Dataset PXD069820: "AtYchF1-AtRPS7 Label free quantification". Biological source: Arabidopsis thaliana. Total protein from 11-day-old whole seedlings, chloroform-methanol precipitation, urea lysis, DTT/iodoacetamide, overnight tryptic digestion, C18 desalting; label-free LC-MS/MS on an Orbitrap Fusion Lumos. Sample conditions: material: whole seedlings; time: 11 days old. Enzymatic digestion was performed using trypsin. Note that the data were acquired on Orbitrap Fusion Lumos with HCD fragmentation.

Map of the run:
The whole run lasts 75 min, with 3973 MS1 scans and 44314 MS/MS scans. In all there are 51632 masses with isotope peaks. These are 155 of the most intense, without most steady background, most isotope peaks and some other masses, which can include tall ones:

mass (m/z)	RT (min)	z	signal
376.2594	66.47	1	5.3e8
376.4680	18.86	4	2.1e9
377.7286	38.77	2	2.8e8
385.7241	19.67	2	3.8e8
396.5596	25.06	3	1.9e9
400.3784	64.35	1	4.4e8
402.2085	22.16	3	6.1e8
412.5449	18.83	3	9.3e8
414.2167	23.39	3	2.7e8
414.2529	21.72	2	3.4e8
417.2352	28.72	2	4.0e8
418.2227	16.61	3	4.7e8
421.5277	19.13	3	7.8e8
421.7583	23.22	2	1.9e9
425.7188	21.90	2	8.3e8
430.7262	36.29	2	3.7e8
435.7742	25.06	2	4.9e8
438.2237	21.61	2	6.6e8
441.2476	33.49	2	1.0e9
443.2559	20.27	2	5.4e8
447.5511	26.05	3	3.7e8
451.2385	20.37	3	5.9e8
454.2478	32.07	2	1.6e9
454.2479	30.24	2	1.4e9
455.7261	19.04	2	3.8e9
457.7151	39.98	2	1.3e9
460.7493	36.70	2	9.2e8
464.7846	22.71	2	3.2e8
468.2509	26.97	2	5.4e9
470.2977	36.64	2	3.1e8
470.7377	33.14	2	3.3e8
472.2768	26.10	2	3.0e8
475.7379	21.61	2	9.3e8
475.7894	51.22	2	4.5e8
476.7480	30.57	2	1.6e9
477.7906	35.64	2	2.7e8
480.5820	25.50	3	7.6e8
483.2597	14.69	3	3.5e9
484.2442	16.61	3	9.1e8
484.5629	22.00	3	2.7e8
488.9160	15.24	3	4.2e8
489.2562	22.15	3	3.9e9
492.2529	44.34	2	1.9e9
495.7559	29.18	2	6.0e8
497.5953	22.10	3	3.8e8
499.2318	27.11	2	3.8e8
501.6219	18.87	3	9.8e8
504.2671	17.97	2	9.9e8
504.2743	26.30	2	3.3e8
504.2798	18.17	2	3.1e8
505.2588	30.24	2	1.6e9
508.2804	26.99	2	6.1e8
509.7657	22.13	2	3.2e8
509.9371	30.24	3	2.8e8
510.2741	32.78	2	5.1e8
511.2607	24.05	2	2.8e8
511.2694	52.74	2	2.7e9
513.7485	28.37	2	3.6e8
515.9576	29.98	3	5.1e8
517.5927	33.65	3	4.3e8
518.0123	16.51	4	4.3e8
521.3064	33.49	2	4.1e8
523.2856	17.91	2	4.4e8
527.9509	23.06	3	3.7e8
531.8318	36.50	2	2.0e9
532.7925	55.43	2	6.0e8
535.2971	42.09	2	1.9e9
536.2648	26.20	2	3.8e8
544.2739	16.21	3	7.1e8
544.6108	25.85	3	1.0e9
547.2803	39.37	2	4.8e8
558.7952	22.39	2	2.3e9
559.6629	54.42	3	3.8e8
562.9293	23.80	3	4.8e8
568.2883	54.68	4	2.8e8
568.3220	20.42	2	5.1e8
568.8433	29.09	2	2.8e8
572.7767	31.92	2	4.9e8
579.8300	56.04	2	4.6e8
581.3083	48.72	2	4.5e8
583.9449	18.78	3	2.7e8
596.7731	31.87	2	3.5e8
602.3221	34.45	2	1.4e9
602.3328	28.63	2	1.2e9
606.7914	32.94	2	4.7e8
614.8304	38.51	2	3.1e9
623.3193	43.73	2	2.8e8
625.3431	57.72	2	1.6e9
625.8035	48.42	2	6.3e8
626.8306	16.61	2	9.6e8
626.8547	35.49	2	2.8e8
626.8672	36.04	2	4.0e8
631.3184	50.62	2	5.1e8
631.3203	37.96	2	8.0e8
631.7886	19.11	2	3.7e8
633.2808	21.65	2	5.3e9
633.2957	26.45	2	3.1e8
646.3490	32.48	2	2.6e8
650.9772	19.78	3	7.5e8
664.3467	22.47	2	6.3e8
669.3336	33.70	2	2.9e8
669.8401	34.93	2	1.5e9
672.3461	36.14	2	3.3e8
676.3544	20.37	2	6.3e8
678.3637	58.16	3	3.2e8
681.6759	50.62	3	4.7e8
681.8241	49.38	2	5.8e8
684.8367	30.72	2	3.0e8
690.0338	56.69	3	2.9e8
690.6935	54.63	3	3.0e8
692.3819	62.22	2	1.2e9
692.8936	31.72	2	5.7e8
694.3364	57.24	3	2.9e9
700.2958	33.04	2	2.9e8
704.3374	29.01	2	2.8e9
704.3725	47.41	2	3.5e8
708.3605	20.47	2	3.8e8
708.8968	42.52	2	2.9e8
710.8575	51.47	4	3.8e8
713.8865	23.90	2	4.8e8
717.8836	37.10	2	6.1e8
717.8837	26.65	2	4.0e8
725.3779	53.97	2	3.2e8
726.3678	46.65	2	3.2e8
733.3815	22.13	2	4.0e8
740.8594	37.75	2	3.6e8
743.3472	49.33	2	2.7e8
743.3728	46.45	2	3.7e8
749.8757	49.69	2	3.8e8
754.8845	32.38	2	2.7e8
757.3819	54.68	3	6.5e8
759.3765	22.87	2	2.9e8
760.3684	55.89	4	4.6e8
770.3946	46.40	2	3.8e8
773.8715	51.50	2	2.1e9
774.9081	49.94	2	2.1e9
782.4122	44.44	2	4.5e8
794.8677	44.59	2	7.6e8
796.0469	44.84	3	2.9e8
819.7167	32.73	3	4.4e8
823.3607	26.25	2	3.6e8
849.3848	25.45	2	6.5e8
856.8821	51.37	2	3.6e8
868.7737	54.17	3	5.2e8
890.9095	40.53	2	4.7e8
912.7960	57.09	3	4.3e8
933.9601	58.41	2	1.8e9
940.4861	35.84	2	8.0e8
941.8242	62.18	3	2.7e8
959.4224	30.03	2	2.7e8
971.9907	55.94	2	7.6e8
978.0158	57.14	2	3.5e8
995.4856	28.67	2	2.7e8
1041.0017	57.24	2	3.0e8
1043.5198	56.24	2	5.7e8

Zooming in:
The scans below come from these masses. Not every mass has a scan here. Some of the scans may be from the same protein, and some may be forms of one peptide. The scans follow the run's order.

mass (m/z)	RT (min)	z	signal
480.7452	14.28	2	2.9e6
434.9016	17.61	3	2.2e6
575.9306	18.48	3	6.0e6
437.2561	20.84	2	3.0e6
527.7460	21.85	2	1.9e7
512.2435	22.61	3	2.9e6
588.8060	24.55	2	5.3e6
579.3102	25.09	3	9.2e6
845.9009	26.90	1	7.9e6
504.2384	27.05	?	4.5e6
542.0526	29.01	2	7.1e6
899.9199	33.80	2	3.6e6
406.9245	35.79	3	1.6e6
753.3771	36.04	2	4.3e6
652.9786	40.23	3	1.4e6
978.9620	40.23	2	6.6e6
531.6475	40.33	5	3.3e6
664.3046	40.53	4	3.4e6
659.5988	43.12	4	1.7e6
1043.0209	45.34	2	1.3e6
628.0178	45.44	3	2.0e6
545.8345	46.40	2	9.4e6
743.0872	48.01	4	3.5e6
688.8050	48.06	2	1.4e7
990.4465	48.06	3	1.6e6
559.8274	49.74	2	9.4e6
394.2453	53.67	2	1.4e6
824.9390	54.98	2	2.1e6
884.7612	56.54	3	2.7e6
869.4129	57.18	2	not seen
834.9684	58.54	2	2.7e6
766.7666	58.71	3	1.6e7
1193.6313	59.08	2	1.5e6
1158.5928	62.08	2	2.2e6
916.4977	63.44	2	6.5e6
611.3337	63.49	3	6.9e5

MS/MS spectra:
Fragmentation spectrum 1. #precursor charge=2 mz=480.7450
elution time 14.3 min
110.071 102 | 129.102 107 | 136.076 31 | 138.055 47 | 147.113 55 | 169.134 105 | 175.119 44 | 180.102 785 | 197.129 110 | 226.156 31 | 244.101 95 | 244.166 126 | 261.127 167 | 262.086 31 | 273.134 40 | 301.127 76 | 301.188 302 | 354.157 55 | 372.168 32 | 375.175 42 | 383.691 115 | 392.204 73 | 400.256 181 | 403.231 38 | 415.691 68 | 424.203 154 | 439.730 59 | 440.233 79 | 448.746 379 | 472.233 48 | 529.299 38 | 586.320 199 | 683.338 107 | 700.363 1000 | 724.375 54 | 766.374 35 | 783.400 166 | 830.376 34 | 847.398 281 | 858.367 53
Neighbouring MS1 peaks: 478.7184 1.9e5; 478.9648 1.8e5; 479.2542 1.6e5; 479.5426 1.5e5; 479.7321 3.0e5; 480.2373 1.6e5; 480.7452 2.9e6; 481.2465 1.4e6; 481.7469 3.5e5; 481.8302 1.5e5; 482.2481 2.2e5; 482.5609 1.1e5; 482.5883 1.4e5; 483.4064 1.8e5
Identified fragments: y1-H2O (129.102), y1 (147.113), b2-CH4SO (197.129), y2-H2O (226.156), y2 (244.166), b2 (261.127), internal-M(ox)N (262.086), y3 (301.188), b3 (375.175), y8-CH4SO++ (392.204), y4 (400.256), y8-NH3++ (415.691), y8++ (424.203), parent-CH4SO++ (448.746), parent-NH3++ (472.233), y5 (529.299), y6 (586.320), y7-NH3 (683.338), y7 (700.363), y8-CH4SO (783.400), y8-NH3 (830.376), y8 (847.398)
Match: LM(ox)NGEVGPK
Confidence: confident, 99%
Protein: Aconitate hydratase 3, mitochondrial (ACO3, Q9SIB9)

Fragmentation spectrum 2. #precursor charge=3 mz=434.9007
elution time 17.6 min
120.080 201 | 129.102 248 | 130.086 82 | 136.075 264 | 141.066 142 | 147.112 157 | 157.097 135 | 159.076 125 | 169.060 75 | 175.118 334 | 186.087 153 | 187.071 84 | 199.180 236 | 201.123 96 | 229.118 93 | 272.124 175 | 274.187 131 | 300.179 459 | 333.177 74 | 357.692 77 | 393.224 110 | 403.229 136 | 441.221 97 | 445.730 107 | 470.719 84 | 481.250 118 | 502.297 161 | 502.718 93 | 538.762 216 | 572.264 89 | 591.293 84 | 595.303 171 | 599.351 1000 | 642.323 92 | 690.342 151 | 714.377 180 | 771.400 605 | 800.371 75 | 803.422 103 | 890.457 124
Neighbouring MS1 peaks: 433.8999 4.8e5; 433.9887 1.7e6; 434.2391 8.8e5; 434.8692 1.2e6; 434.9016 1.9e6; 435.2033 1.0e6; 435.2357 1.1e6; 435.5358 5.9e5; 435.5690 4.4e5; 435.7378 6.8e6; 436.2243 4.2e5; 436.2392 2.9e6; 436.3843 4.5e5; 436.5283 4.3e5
Identified fragments: y1-H2O (129.102), y1-NH3 (130.086), y1 (147.112), a2 (199.180), y3 (333.177), y8++ (445.730), y9++ (481.250), y10++ (538.762), y11++ (595.303), y6 (690.342), y7 (803.422), y8 (890.457)
Match: ILDASLNKDADK
Confidence: confident, 99%
Protein: Annexin D4 (ANN4, Q9ZVJ6)
Likely interfering peptide: VGDPVEVR (2+, m/z 435.74): b2 (157.097), y1 (175.118), b3 (272.124), y2 (274.187), y3 (403.229), y4 (502.297), y5 (599.351), y6 (714.377), y7 (771.400)

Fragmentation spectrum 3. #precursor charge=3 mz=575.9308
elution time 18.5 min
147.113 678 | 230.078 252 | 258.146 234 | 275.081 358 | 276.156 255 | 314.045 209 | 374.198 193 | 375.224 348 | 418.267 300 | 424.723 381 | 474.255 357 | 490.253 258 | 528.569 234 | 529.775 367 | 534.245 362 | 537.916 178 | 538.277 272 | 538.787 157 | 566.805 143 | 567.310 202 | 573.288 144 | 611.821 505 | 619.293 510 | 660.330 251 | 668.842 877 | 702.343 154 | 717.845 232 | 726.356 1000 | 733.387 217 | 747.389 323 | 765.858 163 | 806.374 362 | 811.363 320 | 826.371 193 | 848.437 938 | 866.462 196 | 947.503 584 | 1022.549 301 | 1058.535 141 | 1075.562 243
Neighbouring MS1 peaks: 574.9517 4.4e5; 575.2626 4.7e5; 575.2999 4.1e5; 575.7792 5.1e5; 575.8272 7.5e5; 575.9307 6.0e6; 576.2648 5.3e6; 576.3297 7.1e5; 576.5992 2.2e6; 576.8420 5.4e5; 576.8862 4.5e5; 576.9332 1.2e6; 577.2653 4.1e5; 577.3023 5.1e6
Identified fragments: y1 (147.113), internal-DN (230.078), y2-H2O (258.146), b2 (275.081), y2 (276.156), y6++ (374.198), y3 (375.224), y7++ (424.723), y8++ (474.255), y4 (490.253), y9-NH3++ (529.775), y13+++ (537.916), y10++ (611.821), y5 (619.293), y11-NH3++ (660.330), y11++ (668.842), y12-NH3++ (717.845), y12++ (726.356), y6 (747.389), y13++ (806.374), y7 (848.437), y8 (947.503), y9-NH3 (1058.535), y9 (1075.562)
Match: NC(cam)DNFQVTKEDVEK
Confidence: confident, 99%
Protein: Aconitate hydratase 3, mitochondrial (ACO3, Q9SIB9)

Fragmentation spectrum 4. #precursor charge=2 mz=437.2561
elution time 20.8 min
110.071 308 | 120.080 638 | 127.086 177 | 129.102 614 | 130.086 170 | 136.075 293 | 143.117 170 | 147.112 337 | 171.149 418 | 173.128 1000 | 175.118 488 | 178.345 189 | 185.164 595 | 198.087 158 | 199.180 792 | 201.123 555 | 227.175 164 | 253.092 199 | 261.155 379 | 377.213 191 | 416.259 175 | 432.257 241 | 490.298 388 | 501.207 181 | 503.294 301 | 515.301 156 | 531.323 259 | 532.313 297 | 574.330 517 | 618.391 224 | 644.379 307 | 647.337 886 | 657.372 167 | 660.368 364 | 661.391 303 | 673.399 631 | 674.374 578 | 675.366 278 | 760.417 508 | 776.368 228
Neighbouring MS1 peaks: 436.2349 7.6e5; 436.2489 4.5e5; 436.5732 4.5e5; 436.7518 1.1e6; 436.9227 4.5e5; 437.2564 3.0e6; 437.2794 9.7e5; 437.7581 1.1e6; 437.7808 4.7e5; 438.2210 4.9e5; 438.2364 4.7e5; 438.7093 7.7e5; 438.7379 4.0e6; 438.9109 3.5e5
Identified fragments: y1-H2O (129.102), y1-NH3 (130.086), y1 (147.112), a2 (199.180), b2 (227.175), y2 (261.155), y6 (647.337), y7 (760.417)
Match: ILDASLNK
Confidence: confident, 99%
Protein: Annexin D4 (ANN4, Q9ZVJ6)

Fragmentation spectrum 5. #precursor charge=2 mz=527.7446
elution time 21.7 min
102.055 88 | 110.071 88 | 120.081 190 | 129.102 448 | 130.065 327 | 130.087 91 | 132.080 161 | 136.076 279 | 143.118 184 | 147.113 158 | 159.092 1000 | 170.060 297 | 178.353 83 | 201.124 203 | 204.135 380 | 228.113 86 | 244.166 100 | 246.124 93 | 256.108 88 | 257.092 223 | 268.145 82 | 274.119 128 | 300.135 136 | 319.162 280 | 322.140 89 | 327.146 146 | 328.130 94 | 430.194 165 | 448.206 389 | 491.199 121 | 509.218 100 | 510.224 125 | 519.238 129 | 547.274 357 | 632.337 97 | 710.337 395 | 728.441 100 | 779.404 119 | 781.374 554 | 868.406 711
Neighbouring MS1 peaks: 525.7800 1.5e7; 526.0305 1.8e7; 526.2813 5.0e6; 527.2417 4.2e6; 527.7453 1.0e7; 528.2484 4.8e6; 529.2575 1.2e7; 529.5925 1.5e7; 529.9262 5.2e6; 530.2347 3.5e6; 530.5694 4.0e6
Identified fragments: imm E (102.055), y1-H2O (129.102), y1-NH3 (130.087), imm Y (136.076), y1 (147.113), imm W (159.092), y2 (204.135), a2 (246.124), b2-H2O (256.108), b2 (274.119), y3 (319.162), internal-SAY (322.140), b3-H2O (327.146), y4-H2O (430.194), y4 (448.206), parent-NH3++ (519.238), y5 (547.274), y6 (710.337), y7 (781.374), y8 (868.406)
Match: WSAYVEDGK
Confidence: confident, 99%
Protein: Peroxiredoxin-2F, mitochondrial (PRXIIF, Q9M7T0)

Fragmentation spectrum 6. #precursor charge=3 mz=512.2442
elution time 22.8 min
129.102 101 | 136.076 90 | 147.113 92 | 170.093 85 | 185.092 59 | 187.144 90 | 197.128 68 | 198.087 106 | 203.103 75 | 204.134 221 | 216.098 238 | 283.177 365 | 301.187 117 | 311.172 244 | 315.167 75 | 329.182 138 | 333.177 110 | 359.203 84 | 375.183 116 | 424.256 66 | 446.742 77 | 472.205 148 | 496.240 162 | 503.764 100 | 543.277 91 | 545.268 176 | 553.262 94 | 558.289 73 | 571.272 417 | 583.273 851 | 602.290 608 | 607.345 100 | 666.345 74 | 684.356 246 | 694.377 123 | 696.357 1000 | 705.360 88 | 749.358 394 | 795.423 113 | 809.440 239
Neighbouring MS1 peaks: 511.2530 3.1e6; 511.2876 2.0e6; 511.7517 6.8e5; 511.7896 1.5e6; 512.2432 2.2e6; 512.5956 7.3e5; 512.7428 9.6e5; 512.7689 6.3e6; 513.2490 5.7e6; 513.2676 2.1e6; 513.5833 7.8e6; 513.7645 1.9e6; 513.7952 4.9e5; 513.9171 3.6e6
Identified fragments: y5++ (311.172)
Match: MKPEESPDEAVFR
Confidence: possible, 60%
Not ruled out: another sequence or form (possible, 40%)
Protein: Uncharacterized protein (At5g24460, A0A654G3Z0), if the peptide is right
Likely interfering peptide: GGTLISYEGK (2+, m/z 512.77): y1 (147.113), y2 (204.134), b3 (216.098), b4 (329.182), y3 (333.177), y4 (496.240), y5 (583.273), y6 (696.357), y7 (809.440)

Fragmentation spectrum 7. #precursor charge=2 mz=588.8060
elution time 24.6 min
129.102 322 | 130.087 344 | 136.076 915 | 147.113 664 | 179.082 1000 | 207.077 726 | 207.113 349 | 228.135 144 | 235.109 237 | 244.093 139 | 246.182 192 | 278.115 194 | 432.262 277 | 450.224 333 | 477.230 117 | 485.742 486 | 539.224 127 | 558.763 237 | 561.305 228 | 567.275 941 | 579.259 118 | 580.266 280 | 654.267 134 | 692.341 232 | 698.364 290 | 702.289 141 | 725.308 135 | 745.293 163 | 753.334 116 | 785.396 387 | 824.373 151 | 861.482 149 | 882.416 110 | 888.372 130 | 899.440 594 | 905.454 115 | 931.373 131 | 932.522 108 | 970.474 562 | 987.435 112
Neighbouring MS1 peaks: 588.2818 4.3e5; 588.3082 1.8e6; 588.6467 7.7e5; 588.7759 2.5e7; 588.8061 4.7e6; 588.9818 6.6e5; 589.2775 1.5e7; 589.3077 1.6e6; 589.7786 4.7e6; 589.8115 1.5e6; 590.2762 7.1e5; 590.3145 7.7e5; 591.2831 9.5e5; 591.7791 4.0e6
Identified fragments: y1-H2O (129.102), y1-NH3 (130.087), y1 (147.113), y5 (579.259), y6 (692.341), y8 (905.454)
Match: GTLNVLNSC(cam)AK
Confidence: probable, 90%
Protein: At5g19440 (At5g19440, Q29Q34)

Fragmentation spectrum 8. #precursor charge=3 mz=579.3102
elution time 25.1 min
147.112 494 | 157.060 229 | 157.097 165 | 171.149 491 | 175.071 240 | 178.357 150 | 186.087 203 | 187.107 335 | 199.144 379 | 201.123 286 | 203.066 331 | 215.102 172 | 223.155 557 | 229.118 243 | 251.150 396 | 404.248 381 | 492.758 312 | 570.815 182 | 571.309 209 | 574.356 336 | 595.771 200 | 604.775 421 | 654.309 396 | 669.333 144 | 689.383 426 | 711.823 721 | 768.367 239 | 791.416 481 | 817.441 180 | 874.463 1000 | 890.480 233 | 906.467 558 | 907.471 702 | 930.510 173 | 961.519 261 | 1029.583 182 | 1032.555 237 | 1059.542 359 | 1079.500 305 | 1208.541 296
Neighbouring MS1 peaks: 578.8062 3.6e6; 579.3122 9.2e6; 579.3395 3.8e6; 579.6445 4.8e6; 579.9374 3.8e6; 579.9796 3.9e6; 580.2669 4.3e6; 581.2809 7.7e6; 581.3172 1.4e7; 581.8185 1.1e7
Identified fragments: a2 (171.149), b2 (199.144), y13++ (669.333), y7 (791.416), y8 (890.480), y9 (961.519), y10 (1032.555)
Match: VVVTSSMAAVGYNGKPR
Confidence: probable, 90%
Protein: At5g19440 (At5g19440, Q29Q34)

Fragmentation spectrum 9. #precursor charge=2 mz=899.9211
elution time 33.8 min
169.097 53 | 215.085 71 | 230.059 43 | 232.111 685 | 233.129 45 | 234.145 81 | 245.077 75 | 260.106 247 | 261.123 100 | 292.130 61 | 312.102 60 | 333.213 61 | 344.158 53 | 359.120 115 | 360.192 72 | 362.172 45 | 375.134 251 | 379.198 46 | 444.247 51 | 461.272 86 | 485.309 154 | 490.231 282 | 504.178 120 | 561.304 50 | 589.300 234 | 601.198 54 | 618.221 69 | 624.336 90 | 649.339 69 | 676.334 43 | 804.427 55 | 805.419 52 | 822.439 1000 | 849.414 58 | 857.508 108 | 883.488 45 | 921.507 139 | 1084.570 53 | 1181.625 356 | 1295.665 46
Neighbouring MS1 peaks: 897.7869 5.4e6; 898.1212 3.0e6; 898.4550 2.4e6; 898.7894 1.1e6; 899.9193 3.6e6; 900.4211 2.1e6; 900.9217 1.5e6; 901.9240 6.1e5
Identified fragments: a2 (232.111), internal-PY-CO (233.129), y2 (234.145), internal-DE (245.077), b2 (260.106), internal-PY (261.123), internal-YQ (292.130), y3 (333.213), internal-PTY-H2O (344.158), internal-DEN (359.120), internal-PYV (360.192), internal-PTY (362.172), b3 (375.134), y4-NH3 (444.247), y4 (461.272), internal-PTYQ (490.231), b4 (504.178), internal-PTYQV (589.300), b5-NH3 (601.198), b5 (618.221), y5 (624.336), internal-PTYQVS (676.334), y7-H2O (804.427), y7-NH3 (805.419), y7 (822.439), y8 (921.507), y9 (1084.570), y10 (1181.625), y11 (1295.665)
Match: C(cam)VDENPYVPTYQVSK
Confidence: confident, 99%
Protein: At5g19440 (At5g19440, Q29Q34)

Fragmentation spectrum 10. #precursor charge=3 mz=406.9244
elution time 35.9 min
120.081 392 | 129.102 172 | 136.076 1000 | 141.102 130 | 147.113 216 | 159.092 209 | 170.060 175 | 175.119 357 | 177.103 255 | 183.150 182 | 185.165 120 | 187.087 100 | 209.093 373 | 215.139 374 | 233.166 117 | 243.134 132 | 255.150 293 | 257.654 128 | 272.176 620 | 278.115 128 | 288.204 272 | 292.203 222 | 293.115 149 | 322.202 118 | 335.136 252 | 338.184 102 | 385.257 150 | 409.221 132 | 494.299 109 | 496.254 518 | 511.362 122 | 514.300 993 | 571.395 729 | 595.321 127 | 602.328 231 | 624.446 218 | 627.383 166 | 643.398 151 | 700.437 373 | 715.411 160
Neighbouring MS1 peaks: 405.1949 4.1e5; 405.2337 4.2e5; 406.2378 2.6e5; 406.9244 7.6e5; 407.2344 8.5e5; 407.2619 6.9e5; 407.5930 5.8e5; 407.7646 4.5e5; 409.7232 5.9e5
Identified fragments: imm Y (136.076), y1 (175.119), y2 (338.184), y3 (409.221), y4 (496.254), b5 (511.362), y5 (595.321), b6 (624.446)
Match: KLLVGLVSAYR
Confidence: confident, 99%
Protein: Annexin D4 (ANN4, Q9ZVJ6)

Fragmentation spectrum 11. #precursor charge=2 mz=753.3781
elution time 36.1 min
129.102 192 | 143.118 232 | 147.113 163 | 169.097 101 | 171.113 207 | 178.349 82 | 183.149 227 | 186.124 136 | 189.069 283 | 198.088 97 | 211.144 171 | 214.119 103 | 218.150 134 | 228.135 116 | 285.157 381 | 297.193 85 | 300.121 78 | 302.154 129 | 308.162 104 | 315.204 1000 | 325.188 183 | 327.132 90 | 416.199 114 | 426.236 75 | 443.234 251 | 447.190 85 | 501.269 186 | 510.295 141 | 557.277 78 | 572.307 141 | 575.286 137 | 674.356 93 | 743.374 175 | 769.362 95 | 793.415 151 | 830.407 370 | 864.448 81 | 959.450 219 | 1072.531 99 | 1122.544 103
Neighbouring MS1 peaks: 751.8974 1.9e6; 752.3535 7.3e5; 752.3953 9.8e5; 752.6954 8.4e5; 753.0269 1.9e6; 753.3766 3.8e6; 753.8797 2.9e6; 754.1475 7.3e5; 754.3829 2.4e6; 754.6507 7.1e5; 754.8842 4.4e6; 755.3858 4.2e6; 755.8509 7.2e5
Identified fragments: a2 (143.118), b2 (171.113), b3 (285.157), y7 (793.415), y8 (864.448), y10 (1122.544)
Match: AVNVEEAPSDFKVT
Confidence: probable, 85%
Not ruled out: another sequence or form (unlikely, 15%)
Protein: Peroxiredoxin-2F, mitochondrial (PRXIIF, Q9M7T0)

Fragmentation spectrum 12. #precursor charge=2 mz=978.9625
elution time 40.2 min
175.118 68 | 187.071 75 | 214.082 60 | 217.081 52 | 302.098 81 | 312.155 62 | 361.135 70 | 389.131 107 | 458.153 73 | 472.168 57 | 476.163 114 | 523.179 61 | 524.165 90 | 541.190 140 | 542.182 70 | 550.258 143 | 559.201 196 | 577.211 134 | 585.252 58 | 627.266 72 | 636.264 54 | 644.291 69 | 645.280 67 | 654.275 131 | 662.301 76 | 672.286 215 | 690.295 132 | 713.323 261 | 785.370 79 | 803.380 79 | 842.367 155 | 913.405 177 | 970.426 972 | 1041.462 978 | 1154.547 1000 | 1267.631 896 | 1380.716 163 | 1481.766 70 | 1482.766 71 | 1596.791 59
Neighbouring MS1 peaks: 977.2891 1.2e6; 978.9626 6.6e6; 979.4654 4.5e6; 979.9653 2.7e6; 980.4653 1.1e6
Identified fragments: y1 (175.118), internal-GE (187.071), b3-H2O (214.082), internal-DT (217.081), internal-GED (302.098), b4 (361.135), internal-SGED (389.131), b5-H2O (458.153), b5 (476.163), y6 (550.258), b6-H2O (559.201), b6 (577.211), a7 (662.301), b7-H2O (672.286), b7 (690.295), y7 (713.323), b8-H2O (785.370), b8 (803.380), y8 (842.367), y9 (913.405), y10 (970.426), y11 (1041.462), y12 (1154.547), y13 (1267.631), y14 (1380.716), y15 (1481.766), y15 M+1 (1482.766), y16 (1596.791)
Match: SSGEDTIILAGAEYGSGSSR
Confidence: confident, 99%
Protein: Aconitate hydratase 3, mitochondrial (ACO3, Q9SIB9)

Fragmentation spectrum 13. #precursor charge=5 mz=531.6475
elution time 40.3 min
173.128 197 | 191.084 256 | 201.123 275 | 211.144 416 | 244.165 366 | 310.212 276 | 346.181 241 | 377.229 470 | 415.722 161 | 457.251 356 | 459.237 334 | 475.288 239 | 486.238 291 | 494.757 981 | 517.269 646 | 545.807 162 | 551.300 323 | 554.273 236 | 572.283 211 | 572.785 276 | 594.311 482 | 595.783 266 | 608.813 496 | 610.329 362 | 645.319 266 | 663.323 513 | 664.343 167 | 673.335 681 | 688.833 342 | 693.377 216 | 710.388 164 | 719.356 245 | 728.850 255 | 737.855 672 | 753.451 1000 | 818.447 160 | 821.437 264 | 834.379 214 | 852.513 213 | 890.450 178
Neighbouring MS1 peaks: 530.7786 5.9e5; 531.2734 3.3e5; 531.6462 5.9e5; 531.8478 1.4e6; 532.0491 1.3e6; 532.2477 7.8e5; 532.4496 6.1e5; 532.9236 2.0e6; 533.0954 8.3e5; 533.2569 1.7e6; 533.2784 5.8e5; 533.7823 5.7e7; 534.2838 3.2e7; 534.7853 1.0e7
Identified fragments: internal-SL-CO (173.128), internal-SL (201.123), y7++ (415.722), y4 (457.251), y8++ (459.237), y9++ (494.757), y10++ (551.300), b5-H2O (554.273), b5 (572.283), y5 (594.311), y11++ (608.813), y12++ (673.335), y6 (693.377), b6 (719.356), y13-H2O++ (728.850), y13++ (737.855), b7 (834.379)
Match: AYHSLFDQSMEEDIASHVHGPQR
Confidence: confident, 99%
Protein: Annexin D4 (ANN4, Q9ZVJ6)

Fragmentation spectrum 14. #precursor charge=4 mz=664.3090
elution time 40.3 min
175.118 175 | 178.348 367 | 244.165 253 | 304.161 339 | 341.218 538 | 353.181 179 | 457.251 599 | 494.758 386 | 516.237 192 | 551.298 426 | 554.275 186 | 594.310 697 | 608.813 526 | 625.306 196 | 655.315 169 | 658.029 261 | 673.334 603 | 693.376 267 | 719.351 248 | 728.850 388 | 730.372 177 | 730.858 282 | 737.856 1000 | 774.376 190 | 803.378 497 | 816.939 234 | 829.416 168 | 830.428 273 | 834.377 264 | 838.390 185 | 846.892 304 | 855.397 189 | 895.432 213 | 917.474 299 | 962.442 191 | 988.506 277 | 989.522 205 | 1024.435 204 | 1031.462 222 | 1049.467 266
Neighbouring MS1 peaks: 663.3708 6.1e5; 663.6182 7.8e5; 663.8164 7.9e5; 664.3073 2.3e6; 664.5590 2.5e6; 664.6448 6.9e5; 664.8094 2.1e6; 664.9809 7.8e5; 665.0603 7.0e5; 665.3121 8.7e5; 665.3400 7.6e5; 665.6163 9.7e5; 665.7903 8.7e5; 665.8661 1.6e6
The same neutral mass as scan 13, at another charge and at about the same time. The peaks in common include scan 13's y4, y5, y6, y9++, y10++, y11++, y12++ and y13++.
Identified fragments: y1 (175.118), y4 (457.251), y9++ (494.758), b9-H2O++ (516.237), y10++ (551.298), b5-H2O (554.275), y5 (594.310), y11++ (608.813), y12++ (673.334), y6 (693.376), b6 (719.351), y13-H2O++ (728.850), y13++ (737.856), y14++ (803.378), b7 (834.377), y15++ (846.892), y8 (917.474), b8 (962.442), y9 (988.506), b9-H2O (1031.462), b9 (1049.467)
Match: AYHSLFDQSMEEDIASHVHGPQR
Confidence: confident, 99%
Protein: Annexin D4 (ANN4, Q9ZVJ6)

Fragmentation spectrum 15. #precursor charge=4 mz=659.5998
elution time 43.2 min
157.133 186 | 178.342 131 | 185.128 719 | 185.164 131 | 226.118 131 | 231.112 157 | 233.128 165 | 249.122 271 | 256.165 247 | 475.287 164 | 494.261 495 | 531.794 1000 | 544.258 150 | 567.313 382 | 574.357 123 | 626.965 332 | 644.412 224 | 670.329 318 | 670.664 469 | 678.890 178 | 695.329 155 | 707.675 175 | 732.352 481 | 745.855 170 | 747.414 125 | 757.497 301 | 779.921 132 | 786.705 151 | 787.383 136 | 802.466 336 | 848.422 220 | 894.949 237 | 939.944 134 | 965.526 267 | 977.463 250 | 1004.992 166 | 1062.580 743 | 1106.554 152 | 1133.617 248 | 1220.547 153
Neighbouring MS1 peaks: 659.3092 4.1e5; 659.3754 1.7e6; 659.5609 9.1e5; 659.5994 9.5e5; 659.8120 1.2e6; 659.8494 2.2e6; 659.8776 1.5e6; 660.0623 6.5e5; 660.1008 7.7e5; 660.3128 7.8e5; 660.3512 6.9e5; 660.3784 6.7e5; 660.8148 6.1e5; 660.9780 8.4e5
Identified fragments: y4 (494.261), y17+++ (626.965), b6 (644.412), y12++ (695.329), y13++ (745.855), b7 (757.497), y17++ (939.944)
Match: KVVIFGLPGAYTGVC(cam)SQQHVPSYK
Confidence: possible, 60%
Not ruled out: another sequence or form (possible, 40%)
Protein: Peroxiredoxin-2F, mitochondrial (PRXIIF, Q9M7T0), if the peptide is right
Likely interfering peptide: IAAPYDLVVQTK (2+, m/z 659.38): b2 (185.128), b3 (256.165), y4 (475.287), y5 (574.357), y7 (802.466), y8 (965.526), y9 (1062.580), y10 (1133.617)

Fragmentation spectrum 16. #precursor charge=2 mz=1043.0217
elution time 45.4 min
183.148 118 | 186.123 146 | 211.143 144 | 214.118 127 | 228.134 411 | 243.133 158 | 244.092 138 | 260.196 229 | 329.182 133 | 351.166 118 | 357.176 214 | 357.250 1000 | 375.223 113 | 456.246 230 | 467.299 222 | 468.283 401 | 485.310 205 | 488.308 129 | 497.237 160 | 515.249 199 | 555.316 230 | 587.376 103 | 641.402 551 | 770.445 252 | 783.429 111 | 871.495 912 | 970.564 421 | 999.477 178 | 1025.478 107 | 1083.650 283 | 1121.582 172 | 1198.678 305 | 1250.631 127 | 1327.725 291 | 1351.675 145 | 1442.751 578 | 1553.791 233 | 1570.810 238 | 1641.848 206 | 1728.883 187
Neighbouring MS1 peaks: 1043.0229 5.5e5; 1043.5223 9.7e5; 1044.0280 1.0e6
Identified fragments: b3 (228.134), internal-QD (244.092), y2 (260.196), a4 (329.182), b4 (357.176), y3 (357.250), y4-H2O (467.299), y4-NH3 (468.283), y4 (485.310), b6-H2O (497.237), b6 (515.249), y6 (641.402), y7 (770.445), y8 (871.495), y9 (970.564), y10 (1083.650), y11 (1198.678), y12 (1327.725), y13 (1442.751), y14-NH3 (1553.791), y14 (1570.810), y15 (1641.848), y16 (1728.883)
Match: GGLESAQDEDLVTEGVQPLK
Confidence: confident, 99%
Protein: Rhodanese-like domain-containing protein 11, chloroplastic (STR11, Q0WWT7)

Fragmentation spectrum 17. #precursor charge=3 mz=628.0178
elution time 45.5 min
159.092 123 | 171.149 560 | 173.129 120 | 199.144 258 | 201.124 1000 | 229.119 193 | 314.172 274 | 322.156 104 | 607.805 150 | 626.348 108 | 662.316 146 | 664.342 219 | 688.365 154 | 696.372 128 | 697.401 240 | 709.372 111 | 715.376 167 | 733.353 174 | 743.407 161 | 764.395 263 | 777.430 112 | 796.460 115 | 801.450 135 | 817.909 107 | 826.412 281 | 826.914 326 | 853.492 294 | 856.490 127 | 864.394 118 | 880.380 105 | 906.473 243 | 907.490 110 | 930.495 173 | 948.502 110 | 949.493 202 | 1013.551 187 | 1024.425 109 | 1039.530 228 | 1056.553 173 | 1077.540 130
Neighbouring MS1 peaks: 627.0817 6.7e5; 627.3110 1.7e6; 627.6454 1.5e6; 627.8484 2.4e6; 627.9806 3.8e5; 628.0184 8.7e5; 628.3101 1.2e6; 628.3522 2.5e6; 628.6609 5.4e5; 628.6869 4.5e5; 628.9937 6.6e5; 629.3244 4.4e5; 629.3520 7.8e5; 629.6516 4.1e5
Identified fragments: y7 (688.365), b6 (697.401), y8 (801.450), b8 (853.492), y9 (930.495)
Match: RLNLEAVGVELDQAGAVK
Confidence: probable, 90%
Protein: Glutathione reductase, cytosolic (At3g24170, P48641)

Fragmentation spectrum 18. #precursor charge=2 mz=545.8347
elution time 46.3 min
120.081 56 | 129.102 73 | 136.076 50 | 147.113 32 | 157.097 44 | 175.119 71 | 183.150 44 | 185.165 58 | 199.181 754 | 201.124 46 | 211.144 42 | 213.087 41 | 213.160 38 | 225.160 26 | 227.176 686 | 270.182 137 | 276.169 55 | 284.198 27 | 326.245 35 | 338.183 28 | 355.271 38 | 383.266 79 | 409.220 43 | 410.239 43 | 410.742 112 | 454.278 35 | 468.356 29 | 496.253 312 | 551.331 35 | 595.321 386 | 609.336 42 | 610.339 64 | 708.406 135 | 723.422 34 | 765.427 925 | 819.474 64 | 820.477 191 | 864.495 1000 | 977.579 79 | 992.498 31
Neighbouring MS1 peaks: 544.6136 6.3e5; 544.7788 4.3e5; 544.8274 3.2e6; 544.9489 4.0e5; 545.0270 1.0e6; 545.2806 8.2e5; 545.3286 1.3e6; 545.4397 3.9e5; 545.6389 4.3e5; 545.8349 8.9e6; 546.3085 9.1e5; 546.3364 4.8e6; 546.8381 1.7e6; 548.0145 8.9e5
Relative to scan 10, this peptide measures about 128.10 Da lighter. The peaks in common include scan 10's y1, y2, y3, y4 and y5. Shifted by that mass: scan 10's b5 to 383.266 (b4 here).
Identified fragments: internal-VG-CO (129.102), imm Y (136.076), internal-VG (157.097), y1 (175.119), internal-LV-CO (185.165), a2 (199.181), internal-LV (213.160), b2 (227.176), internal-LVG (270.182), b3 (326.245), y2 (338.183), a4 (355.271), b4 (383.266), y3 (409.220), y4 (496.253), y5 (595.321), y6 (708.406), y7 (765.427), y8 (864.495), y9 (977.579)
Match: LLVGLVSAYR
Confidence: confident, 99%
Protein: Annexin D4 (ANN4, Q9ZVJ6)

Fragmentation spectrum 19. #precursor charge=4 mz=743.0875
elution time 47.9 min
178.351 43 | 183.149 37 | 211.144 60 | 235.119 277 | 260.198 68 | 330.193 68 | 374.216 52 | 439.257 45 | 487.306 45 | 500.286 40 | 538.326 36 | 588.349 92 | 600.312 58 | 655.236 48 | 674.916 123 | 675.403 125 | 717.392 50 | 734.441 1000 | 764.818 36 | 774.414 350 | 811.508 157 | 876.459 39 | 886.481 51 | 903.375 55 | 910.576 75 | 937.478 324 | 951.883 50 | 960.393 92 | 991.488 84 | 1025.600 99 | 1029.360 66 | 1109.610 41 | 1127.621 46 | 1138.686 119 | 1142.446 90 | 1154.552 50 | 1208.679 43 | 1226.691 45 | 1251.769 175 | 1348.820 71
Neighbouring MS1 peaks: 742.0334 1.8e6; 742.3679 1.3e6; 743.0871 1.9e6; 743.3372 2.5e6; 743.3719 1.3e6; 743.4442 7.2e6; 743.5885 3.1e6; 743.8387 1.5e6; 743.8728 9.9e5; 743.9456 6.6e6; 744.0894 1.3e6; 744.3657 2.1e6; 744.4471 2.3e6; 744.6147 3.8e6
Identified fragments: y3 (374.216), y5 (588.349), b6 (655.236), y6 (717.392), b13++ (764.818), y7 (774.414), b15++ (903.375), y8 (937.478), b16-NH3++ (951.883), b16++ (960.393), b9 (1029.360), b10 (1142.446)
Match: ADHSDEMNEIKEEYNNLYGETLAQR
Confidence: confident, 99%
Protein: Annexin D4 (ANN4, Q9ZVJ6)
Likely interfering peptide: HPLIDVPNLQVIK (2+, m/z 743.44): b2 (235.119), y2 (260.198), y7 (811.508), b8 (886.481), y8 (910.576), y9 (1025.600), b10 (1127.621), y10 (1138.686), b11 (1226.691), y11 (1251.769), y12 (1348.820)

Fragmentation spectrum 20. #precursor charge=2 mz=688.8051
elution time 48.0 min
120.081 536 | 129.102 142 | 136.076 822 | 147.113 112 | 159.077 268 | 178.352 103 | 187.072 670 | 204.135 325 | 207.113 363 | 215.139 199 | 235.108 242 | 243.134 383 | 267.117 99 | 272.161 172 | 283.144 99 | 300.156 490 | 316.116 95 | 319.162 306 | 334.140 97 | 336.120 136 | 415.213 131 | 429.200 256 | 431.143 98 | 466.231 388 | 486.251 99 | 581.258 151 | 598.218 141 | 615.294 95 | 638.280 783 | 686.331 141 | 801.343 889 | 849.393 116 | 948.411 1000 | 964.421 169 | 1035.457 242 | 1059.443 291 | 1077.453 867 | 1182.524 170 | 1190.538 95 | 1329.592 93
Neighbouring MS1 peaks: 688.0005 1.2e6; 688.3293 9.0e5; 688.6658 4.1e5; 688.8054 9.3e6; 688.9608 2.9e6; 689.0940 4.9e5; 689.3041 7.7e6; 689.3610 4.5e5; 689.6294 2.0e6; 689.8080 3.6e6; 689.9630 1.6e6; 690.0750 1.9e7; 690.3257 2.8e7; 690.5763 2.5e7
Identified fragments: imm F (120.081), y1-H2O (129.102), imm Y (136.076), y1 (147.113), a2 (159.077), b2 (187.072), y2 (204.135), internal-IE-CO (215.139), internal-IE (243.134), a3 (272.161), b3 (300.156), y3 (319.162), internal-YGD (336.120), b4 (429.200), y4 (466.231), y5 (581.258), y6 (638.280), y7 (801.343), y8 (948.411), y9-H2O (1059.443), y9 (1077.453), y10 (1190.538)
Match: DAIEFYGDFDGK
Confidence: confident, 99%
Protein: Peroxiredoxin-2F, mitochondrial (PRXIIF, Q9M7T0)
Likely interfering peptide: YAADEDAFFADYAEAHMK (3+, m/z 688.96): b2 (235.108), y3 (415.213), y4 (486.251), y5 (615.294), y6 (686.331), y7 (849.393), y8 (964.421), y9 (1035.457), y10 (1182.524), y11 (1329.592)

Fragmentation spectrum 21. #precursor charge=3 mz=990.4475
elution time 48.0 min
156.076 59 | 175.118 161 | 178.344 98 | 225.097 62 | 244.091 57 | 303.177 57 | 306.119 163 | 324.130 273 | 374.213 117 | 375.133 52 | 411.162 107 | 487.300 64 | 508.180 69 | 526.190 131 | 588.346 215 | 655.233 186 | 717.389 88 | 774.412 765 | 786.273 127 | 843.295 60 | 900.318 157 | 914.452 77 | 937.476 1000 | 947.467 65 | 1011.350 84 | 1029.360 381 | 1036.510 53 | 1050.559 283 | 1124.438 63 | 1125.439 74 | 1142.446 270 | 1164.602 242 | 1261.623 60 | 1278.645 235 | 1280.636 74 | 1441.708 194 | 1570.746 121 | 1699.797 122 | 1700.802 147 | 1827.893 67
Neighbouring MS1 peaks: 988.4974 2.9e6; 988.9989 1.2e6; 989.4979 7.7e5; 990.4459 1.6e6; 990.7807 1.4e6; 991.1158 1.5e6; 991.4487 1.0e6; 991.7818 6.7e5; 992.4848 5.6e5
The same neutral mass as scan 19, in a different charge state and at about the same time. The peaks in common include that scan's b6, b9, b10, y3, y5, y6, y7 and y8.
Identified fragments: y1 (175.118), internal-HS (225.097), internal-NE (244.091), y2 (303.177), b3-H2O (306.119), b3 (324.130), y3 (374.213), internal-EMN (375.133), b4 (411.162), y4 (487.300), b5-H2O (508.180), b5 (526.190), y5 (588.346), b6 (655.233), y6 (717.389), y7 (774.412), b7 (786.273), b8 (900.318), y15++ (914.452), y8 (937.476), b9-H2O (1011.350), b9 (1029.360), y9 (1050.559), b10-H2O (1124.438), b10-H2O M+1 (1125.439), b10 (1142.446), y10 (1164.602), y11-NH3 (1261.623), y11 (1278.645), y12 (1441.708), y13 (1570.746), y14 (1699.797), y14 M+1 (1700.802), y15 (1827.893)
Match: ADHSDEMNEIKEEYNNLYGETLAQR
Confidence: confident, 99%
Protein: Annexin D4 (ANN4, Q9ZVJ6)

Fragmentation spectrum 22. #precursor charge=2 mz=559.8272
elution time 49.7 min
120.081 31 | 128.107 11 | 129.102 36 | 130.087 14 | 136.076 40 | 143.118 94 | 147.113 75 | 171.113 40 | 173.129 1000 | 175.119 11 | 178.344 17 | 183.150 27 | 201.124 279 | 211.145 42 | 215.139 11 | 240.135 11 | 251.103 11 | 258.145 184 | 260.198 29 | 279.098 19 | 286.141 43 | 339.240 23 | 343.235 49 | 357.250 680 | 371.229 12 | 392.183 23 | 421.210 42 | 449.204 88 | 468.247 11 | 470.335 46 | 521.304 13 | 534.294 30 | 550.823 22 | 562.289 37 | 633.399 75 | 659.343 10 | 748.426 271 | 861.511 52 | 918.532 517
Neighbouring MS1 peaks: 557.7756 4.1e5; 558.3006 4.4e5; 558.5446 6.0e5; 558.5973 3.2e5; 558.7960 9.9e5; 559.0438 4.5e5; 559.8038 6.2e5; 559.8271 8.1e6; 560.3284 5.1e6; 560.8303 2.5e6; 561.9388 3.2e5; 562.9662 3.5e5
Identified fragments: y1-H2O (129.102), y1-NH3 (130.087), imm Y (136.076), internal-LG-CO (143.118), y1 (147.113), internal-LG (171.113), a2 (173.129), internal-IP-CO (183.150), b2 (201.124), internal-IP (211.145), b3-H2O (240.135), internal-DY-CO (251.103), b3 (258.145), y2 (260.198), internal-DY (279.098), internal-GID (286.141), y3-H2O (339.240), a4 (343.235), y3 (357.250), b4 (371.229), internal-IDY (392.183), internal-GIDY (449.204), b5-H2O (468.247), y4 (470.335), parent-H2O++ (550.823), y5 (633.399), y6 (748.426), y7 (861.511), y8 (918.532)
Match: SLGIDYIPLK
Confidence: confident, 99%
Protein: At5g19440 (At5g19440, Q29Q34)

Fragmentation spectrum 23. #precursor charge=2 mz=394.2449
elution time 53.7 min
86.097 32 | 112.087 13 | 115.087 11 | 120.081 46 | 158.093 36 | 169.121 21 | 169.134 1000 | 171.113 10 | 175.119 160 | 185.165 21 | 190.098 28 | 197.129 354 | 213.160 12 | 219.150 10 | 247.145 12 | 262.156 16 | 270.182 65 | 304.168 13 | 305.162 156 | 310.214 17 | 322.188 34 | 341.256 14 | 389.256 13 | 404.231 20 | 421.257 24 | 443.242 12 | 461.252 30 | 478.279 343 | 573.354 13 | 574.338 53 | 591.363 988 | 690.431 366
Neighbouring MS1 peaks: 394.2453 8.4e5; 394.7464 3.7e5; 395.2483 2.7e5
Identified fragments: imm R-NH3 (112.087), imm F (120.081), y1-NH3 (158.093), a2 (169.134), internal-AV (171.113), y1 (175.119), b2 (197.129), internal-VF-CO (219.150), internal-VF (247.145), internal-AVV (270.182), y2-NH3 (305.162), y2 (322.188), y3-NH3 (404.231), y3 (421.257), y5-NH3 (574.338), y5 (591.363)
Match: VPAVVFR
Confidence: probable, 90%
Not ruled out: PVAVVFR (unlikely, 10%)
Protein: Glycine-rich protein (C24_LOCUS8856, A0A5S9X1A9)

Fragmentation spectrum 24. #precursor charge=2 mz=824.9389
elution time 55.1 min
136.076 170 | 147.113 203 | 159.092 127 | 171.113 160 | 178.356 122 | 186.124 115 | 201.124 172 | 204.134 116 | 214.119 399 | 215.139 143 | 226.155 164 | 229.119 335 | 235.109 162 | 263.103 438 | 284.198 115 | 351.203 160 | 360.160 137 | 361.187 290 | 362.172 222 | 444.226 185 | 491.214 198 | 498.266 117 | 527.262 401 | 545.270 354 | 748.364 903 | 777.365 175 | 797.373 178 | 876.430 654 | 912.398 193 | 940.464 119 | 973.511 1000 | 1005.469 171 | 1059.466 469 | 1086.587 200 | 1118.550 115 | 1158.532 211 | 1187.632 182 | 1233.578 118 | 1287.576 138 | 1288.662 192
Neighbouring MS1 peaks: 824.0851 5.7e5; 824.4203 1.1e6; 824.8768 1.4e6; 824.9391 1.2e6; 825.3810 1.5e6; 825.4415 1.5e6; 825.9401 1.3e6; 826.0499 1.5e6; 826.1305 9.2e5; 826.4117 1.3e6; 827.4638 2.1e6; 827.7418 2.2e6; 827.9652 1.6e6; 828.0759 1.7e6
Identified fragments: y1 (147.113), a2 (186.124), y2 (204.134), b2 (214.119), internal-TL (215.139), internal-PK (226.155), y3 (351.203), b3 (361.187), b4-H2O (444.226), b5-H2O (545.270), y8 (748.364), y10 (973.511), y11 (1086.587), y12 (1187.632)
Match: (carb)-GIFTTLPKPGGGEFGK
Confidence: likely, 80%
Not ruled out: another sequence or form (unlikely, 20%)
Protein: Aconitate hydratase 3, mitochondrial (ACO3, Q9SIB9), if the peptide is right

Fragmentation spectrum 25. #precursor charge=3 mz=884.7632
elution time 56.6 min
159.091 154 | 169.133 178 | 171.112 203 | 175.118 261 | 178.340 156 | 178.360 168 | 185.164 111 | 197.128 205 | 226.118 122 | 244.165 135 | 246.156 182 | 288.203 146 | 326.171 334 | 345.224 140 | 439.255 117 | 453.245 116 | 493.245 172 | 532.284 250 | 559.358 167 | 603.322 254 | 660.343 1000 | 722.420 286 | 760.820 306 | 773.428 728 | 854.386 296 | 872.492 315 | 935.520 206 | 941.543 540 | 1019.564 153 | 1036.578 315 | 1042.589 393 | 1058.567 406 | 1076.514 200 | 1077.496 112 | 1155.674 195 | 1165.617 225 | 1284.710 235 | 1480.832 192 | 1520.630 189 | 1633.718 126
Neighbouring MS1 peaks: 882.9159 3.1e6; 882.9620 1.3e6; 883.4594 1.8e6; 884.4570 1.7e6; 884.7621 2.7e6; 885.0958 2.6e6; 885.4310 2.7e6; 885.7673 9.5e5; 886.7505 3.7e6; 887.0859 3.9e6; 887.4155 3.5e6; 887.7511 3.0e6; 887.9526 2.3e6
Identified fragments: b2 (171.112), y1 (175.118), y6 (532.284), y7 (603.322), y8 (660.343), b14++ (760.820), y9 (773.428), y10 (872.492), y11 (1019.564), b14 (1520.630), b15 (1633.718)
Match: VAADEANATHYDFDLFVIGAGSGGVR
Confidence: probable, 90%
Protein: Glutathione reductase, cytosolic (At3g24170, P48641)

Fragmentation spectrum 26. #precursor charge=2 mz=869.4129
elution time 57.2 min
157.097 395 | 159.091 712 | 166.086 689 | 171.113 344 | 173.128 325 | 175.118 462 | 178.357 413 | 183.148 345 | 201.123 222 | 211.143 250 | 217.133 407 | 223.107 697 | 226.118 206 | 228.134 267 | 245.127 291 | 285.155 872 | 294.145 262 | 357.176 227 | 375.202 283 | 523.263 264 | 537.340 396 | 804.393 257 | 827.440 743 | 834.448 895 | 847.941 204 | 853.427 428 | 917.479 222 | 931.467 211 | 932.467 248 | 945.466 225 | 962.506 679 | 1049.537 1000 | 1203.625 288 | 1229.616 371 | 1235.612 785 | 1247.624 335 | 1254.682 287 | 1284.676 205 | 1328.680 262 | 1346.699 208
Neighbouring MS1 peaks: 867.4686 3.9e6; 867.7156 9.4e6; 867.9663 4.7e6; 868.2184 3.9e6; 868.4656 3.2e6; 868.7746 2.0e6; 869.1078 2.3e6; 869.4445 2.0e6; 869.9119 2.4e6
Identified fragments: imm W (159.091), y1 (175.118), internal-GAP (226.118), y4 (523.263), y7 (834.448), y9 (962.506), y10 (1049.537), y11 (1235.612)
Match: AMGGWWSGAPTLSFNR
Confidence: probable, 90%
Protein: Rhodanese-like domain-containing protein 11, chloroplastic (STR11, Q0WWT7)

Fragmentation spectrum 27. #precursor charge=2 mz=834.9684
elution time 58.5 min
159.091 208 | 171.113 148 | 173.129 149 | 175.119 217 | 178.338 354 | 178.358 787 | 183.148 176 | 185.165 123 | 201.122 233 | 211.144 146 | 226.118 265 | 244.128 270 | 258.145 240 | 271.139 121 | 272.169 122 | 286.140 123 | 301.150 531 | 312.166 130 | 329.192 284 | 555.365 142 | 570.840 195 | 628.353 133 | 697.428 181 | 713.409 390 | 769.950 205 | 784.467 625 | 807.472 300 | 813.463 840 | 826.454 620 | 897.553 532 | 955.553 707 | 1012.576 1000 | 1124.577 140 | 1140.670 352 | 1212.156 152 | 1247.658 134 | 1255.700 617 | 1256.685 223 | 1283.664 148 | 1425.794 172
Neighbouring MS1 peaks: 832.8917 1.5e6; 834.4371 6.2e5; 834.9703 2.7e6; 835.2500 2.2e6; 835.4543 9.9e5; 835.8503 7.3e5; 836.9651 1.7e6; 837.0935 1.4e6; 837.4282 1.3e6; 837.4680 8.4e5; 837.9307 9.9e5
Identified fragments: internal-LG (171.113), internal-LS-CO (173.129), y1 (175.119), internal-LS (201.122), b2-H2O (226.118), b2 (244.128), y2 (272.169), internal-GLD (286.140), b3 (301.150), y3-NH3 (312.166), y3 (329.192), y5 (555.365), y11++ (570.840), y12++ (628.353), y7 (697.428), y14++ (713.409), y15++ (769.950), y8 (784.467), parent-NH3++ (826.454), y9 (897.553), y10 (1012.576), y11 (1140.670), y12 (1255.700), y14 (1425.794)
Match: (carb)-SLGLDKDLSAALLGPR
Confidence: probable, 90%
Protein: Peroxiredoxin-2F, mitochondrial (PRXIIF, Q9M7T0)

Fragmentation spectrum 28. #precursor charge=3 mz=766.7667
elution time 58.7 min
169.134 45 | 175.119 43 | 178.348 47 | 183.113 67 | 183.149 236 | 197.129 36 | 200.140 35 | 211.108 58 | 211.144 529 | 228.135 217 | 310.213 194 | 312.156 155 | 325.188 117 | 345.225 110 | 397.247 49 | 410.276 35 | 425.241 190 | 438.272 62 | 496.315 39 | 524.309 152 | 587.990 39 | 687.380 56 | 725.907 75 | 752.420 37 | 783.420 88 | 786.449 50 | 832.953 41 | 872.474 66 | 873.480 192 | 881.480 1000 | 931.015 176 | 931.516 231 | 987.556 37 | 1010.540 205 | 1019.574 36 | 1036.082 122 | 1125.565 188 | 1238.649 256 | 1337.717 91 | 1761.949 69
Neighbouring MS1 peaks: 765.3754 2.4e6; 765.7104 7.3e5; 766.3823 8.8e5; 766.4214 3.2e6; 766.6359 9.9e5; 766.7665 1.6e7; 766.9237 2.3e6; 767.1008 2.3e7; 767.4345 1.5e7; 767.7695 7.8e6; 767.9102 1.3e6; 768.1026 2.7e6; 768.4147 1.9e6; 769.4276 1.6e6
Identified fragments: internal-VP-CO (169.134), y1 (175.119), internal-PL-CO (183.149), internal-VP (197.129), a2 (200.140), b2-NH3 (211.108), internal-PL (211.144), b2 (228.135), internal-PLV (310.213), internal-PVD (312.156), b3 (325.188), y3 (345.225), a4 (410.276), internal-PVDL (425.241), b4 (438.272), internal-PVDLV (524.309), y6 (687.380), y13++ (725.907), y14++ (783.420), y7 (786.449), y15++ (832.953), y16-H2O++ (872.474), y8 (873.480), y16++ (881.480), y17++ (931.015), y17++ M+1 (931.516), y18++ (987.556), y9 (1010.540), y19++ (1036.082), y10 (1125.565), y11 (1238.649), y12 (1337.717), y16 (1761.949)
Match: INPLVPVDLVIDHSVQVDVAR
Confidence: confident, 99%
Protein: Aconitate hydratase 3, mitochondrial (ACO3, Q9SIB9) (or a close relative)

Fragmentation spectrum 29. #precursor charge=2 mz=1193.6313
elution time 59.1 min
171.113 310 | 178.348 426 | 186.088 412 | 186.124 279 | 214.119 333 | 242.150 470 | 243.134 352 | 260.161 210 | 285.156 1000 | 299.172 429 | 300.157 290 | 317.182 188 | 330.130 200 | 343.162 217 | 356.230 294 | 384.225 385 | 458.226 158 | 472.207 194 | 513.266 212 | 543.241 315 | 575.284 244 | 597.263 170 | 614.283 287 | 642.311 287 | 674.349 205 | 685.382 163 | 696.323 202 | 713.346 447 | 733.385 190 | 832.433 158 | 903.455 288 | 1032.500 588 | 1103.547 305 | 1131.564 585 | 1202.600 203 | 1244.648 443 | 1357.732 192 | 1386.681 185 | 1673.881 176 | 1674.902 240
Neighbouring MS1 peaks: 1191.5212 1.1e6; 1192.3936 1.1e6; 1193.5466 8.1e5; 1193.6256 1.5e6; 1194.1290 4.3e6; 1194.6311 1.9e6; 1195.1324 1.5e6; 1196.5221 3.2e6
Identified fragments: b2 (171.113), y2-H2O (242.150), y2-NH3 (243.134), y2 (260.161), b3 (285.156), y3-H2O (299.172), y3-NH3 (300.157), y3 (317.182), internal-EEA (330.130), internal-NVE (343.162), a4 (356.230), b4 (384.225), internal-NVEE (472.207), b5 (513.266), internal-PSDFK (575.284), b6 (642.311), internal-PSDFKV (674.349), b7-NH3 (696.323), b7 (713.346), b13 (1386.681)
Match: AVNVEEAPSDFKVTGAEVILGQI
Confidence: probable, 90%
Protein: Peroxiredoxin-2F, mitochondrial (PRXIIF, Q9M7T0)

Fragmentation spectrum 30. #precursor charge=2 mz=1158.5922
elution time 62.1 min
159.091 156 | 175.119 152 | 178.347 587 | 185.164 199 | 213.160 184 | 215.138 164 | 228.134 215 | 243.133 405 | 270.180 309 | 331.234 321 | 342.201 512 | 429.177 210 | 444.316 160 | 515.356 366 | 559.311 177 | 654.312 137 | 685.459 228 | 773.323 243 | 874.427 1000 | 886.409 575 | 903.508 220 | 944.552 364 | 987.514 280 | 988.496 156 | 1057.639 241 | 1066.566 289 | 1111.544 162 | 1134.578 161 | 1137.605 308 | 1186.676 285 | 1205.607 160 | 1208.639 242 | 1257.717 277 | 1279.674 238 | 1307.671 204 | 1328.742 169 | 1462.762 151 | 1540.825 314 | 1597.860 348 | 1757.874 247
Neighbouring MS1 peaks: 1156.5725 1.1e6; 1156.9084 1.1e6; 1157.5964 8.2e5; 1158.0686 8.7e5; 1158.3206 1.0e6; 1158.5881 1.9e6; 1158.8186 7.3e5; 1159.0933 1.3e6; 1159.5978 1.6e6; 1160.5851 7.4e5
Identified fragments: a2 (185.164), b2 (213.160), b3 (270.180), y3 (331.234), y4 (444.316), y5 (515.356), y7 (685.459), y9 (944.552), y19++ (988.496), y10 (1057.639), y11 (1186.676), y12 (1257.717), y13 (1328.742), y15 (1540.825), y16 (1597.860), y17 (1757.874)
Match: VIGASMC(cam)GPDAAEIMQGIAIALK
Confidence: confident, 99%
Protein: Glutathione reductase, cytosolic (At3g24170, P48641)

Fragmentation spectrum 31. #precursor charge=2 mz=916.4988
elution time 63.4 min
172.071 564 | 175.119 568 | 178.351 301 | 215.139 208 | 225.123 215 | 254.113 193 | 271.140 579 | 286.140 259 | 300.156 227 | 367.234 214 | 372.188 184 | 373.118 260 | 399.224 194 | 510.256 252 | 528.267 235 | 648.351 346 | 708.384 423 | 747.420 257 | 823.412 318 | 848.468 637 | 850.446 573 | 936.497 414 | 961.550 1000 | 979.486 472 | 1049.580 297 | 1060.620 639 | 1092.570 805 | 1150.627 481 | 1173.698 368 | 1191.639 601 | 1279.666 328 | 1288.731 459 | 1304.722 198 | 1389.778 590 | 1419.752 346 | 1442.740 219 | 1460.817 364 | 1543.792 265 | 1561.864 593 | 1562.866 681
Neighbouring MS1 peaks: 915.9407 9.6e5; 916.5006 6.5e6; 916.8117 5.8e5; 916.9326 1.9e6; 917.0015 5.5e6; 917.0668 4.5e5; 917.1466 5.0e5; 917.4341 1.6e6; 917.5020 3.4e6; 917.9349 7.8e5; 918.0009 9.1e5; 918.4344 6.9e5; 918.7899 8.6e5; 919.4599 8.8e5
Identified fragments: b2 (172.071), y1 (175.119), internal-LT (215.139), b3-NH3 (254.113), b3 (271.140), b4 (372.188), y5 (648.351), y6 (747.420), y7 (848.468), y8 (961.550), y9 (1060.620), y10 (1173.698), y11 (1288.731), y12 (1389.778), y13 (1460.817), y14 (1561.864), y14 M+1 (1562.866)
Match: NGVTATDLVLTVTQMLR
Confidence: confident, 99%
Protein: Aconitate hydratase 3, mitochondrial (ACO3, Q9SIB9)

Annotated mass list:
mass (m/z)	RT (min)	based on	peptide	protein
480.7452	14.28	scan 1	LM(ox)NGEVGPK	ACO3
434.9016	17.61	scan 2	ILDASLNKDADK	ANN4
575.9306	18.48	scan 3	NC(cam)DNFQVTKEDVEK	ACO3
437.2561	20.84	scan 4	ILDASLNK	ANN4
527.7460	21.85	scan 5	WSAYVEDGK	PRXIIF
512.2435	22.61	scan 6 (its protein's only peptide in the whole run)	MKPEESPDEAVFR (uncertain)	Uncharacterized protein (A0A654G3Z0), if the peptide is right (rests on one peptide)
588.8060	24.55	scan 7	GTLNVLNSC(cam)AK	At5g19440 (Q29Q34)
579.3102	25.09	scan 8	VVVTSSMAAVGYNGKPR	At5g19440 (Q29Q34)
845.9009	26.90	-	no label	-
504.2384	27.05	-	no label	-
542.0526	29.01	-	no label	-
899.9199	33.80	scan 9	C(cam)VDENPYVPTYQVSK	At5g19440 (Q29Q34)
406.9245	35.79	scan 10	KLLVGLVSAYR	ANN4
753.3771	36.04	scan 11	AVNVEEAPSDFKVT	PRXIIF
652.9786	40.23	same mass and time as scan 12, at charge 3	SSGEDTIILAGAEYGSGSSR	ACO3
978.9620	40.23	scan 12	SSGEDTIILAGAEYGSGSSR	ACO3
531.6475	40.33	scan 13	AYHSLFDQSMEEDIASHVHGPQR	ANN4
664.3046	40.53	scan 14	AYHSLFDQSMEEDIASHVHGPQR	ANN4
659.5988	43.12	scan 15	KVVIFGLPGAYTGVC(cam)SQQHVPSYK (uncertain)	PRXIIF, if the peptide is right
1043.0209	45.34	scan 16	GGLESAQDEDLVTEGVQPLK	STR11
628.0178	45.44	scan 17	RLNLEAVGVELDQAGAVK	At3g24170
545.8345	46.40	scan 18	LLVGLVSAYR	ANN4
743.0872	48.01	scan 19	ADHSDEMNEIKEEYNNLYGETLAQR	ANN4
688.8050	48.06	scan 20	DAIEFYGDFDGK	PRXIIF
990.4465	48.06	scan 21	ADHSDEMNEIKEEYNNLYGETLAQR	ANN4
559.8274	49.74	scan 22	SLGIDYIPLK	At5g19440 (Q29Q34)
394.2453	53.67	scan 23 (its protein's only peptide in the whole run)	VPAVVFR	Glycine-rich protein (A0A5S9X1A9) (rests on one peptide)
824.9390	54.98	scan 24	(carb)-GIFTTLPKPGGGEFGK (uncertain)	ACO3, if the peptide is right
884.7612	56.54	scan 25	VAADEANATHYDFDLFVIGAGSGGVR	At3g24170
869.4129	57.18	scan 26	AMGGWWSGAPTLSFNR	STR11
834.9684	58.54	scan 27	(carb)-SLGLDKDLSAALLGPR	PRXIIF
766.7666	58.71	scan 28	INPLVPVDLVIDHSVQVDVAR	ACO3 (or a close relative)
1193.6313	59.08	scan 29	AVNVEEAPSDFKVTGAEVILGQI	PRXIIF
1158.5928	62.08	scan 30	VIGASMC(cam)GPDAAEIMQGIAIALK	At3g24170
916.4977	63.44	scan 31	NGVTATDLVLTVTQMLR	ACO3
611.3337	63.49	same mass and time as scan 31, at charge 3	NGVTATDLVLTVTQMLR	ACO3

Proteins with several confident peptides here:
- Scans 1, 3, 12, 28 and 31: 5 peptides of Aconitate hydratase 3, mitochondrial (ACO3, Q9SIB9). These scans cover residues 145-158, 210-230, 349-365, 829-837 and 858-877 of its 990 residues. 1 of the peptides could also come from a close relative. Scan 24 may belong here too.
- Scans 2, 4, 10, 13, 14, 18, 19 and 21: 6 peptides of Annexin D4 (ANN4, Q9ZVJ6). These scans cover residues 127-160, 249-260 and 274-298 of its 319 residues.
- Scans 5, 11, 20, 27 and 29: 5 peptides of Peroxiredoxin-2F, mitochondrial (PRXIIF, Q9M7T0). These scans cover residues 134-145, 149-164, 168-176 and 179-201 of its 201 residues. Scan 15 may belong here too.
- Scans 7, 8, 9 and 22: 4 peptides of At5g19440 (At5g19440, Q29Q34). These scans cover residues 108-118, 125-141, 280-294 and 299-308 of its 326 residues.
- Scans 16 and 26: 2 peptides of Rhodanese-like domain-containing protein 11, chloroplastic (STR11, Q0WWT7). These scans cover residues 149-164 and 210-229 of its 292 residues.
- Scans 17, 25 and 30: 3 peptides of Glutathione reductase, cytosolic (At3g24170, P48641). These scans cover residues 14-39, 304-321 and 435-457 of its 499 residues.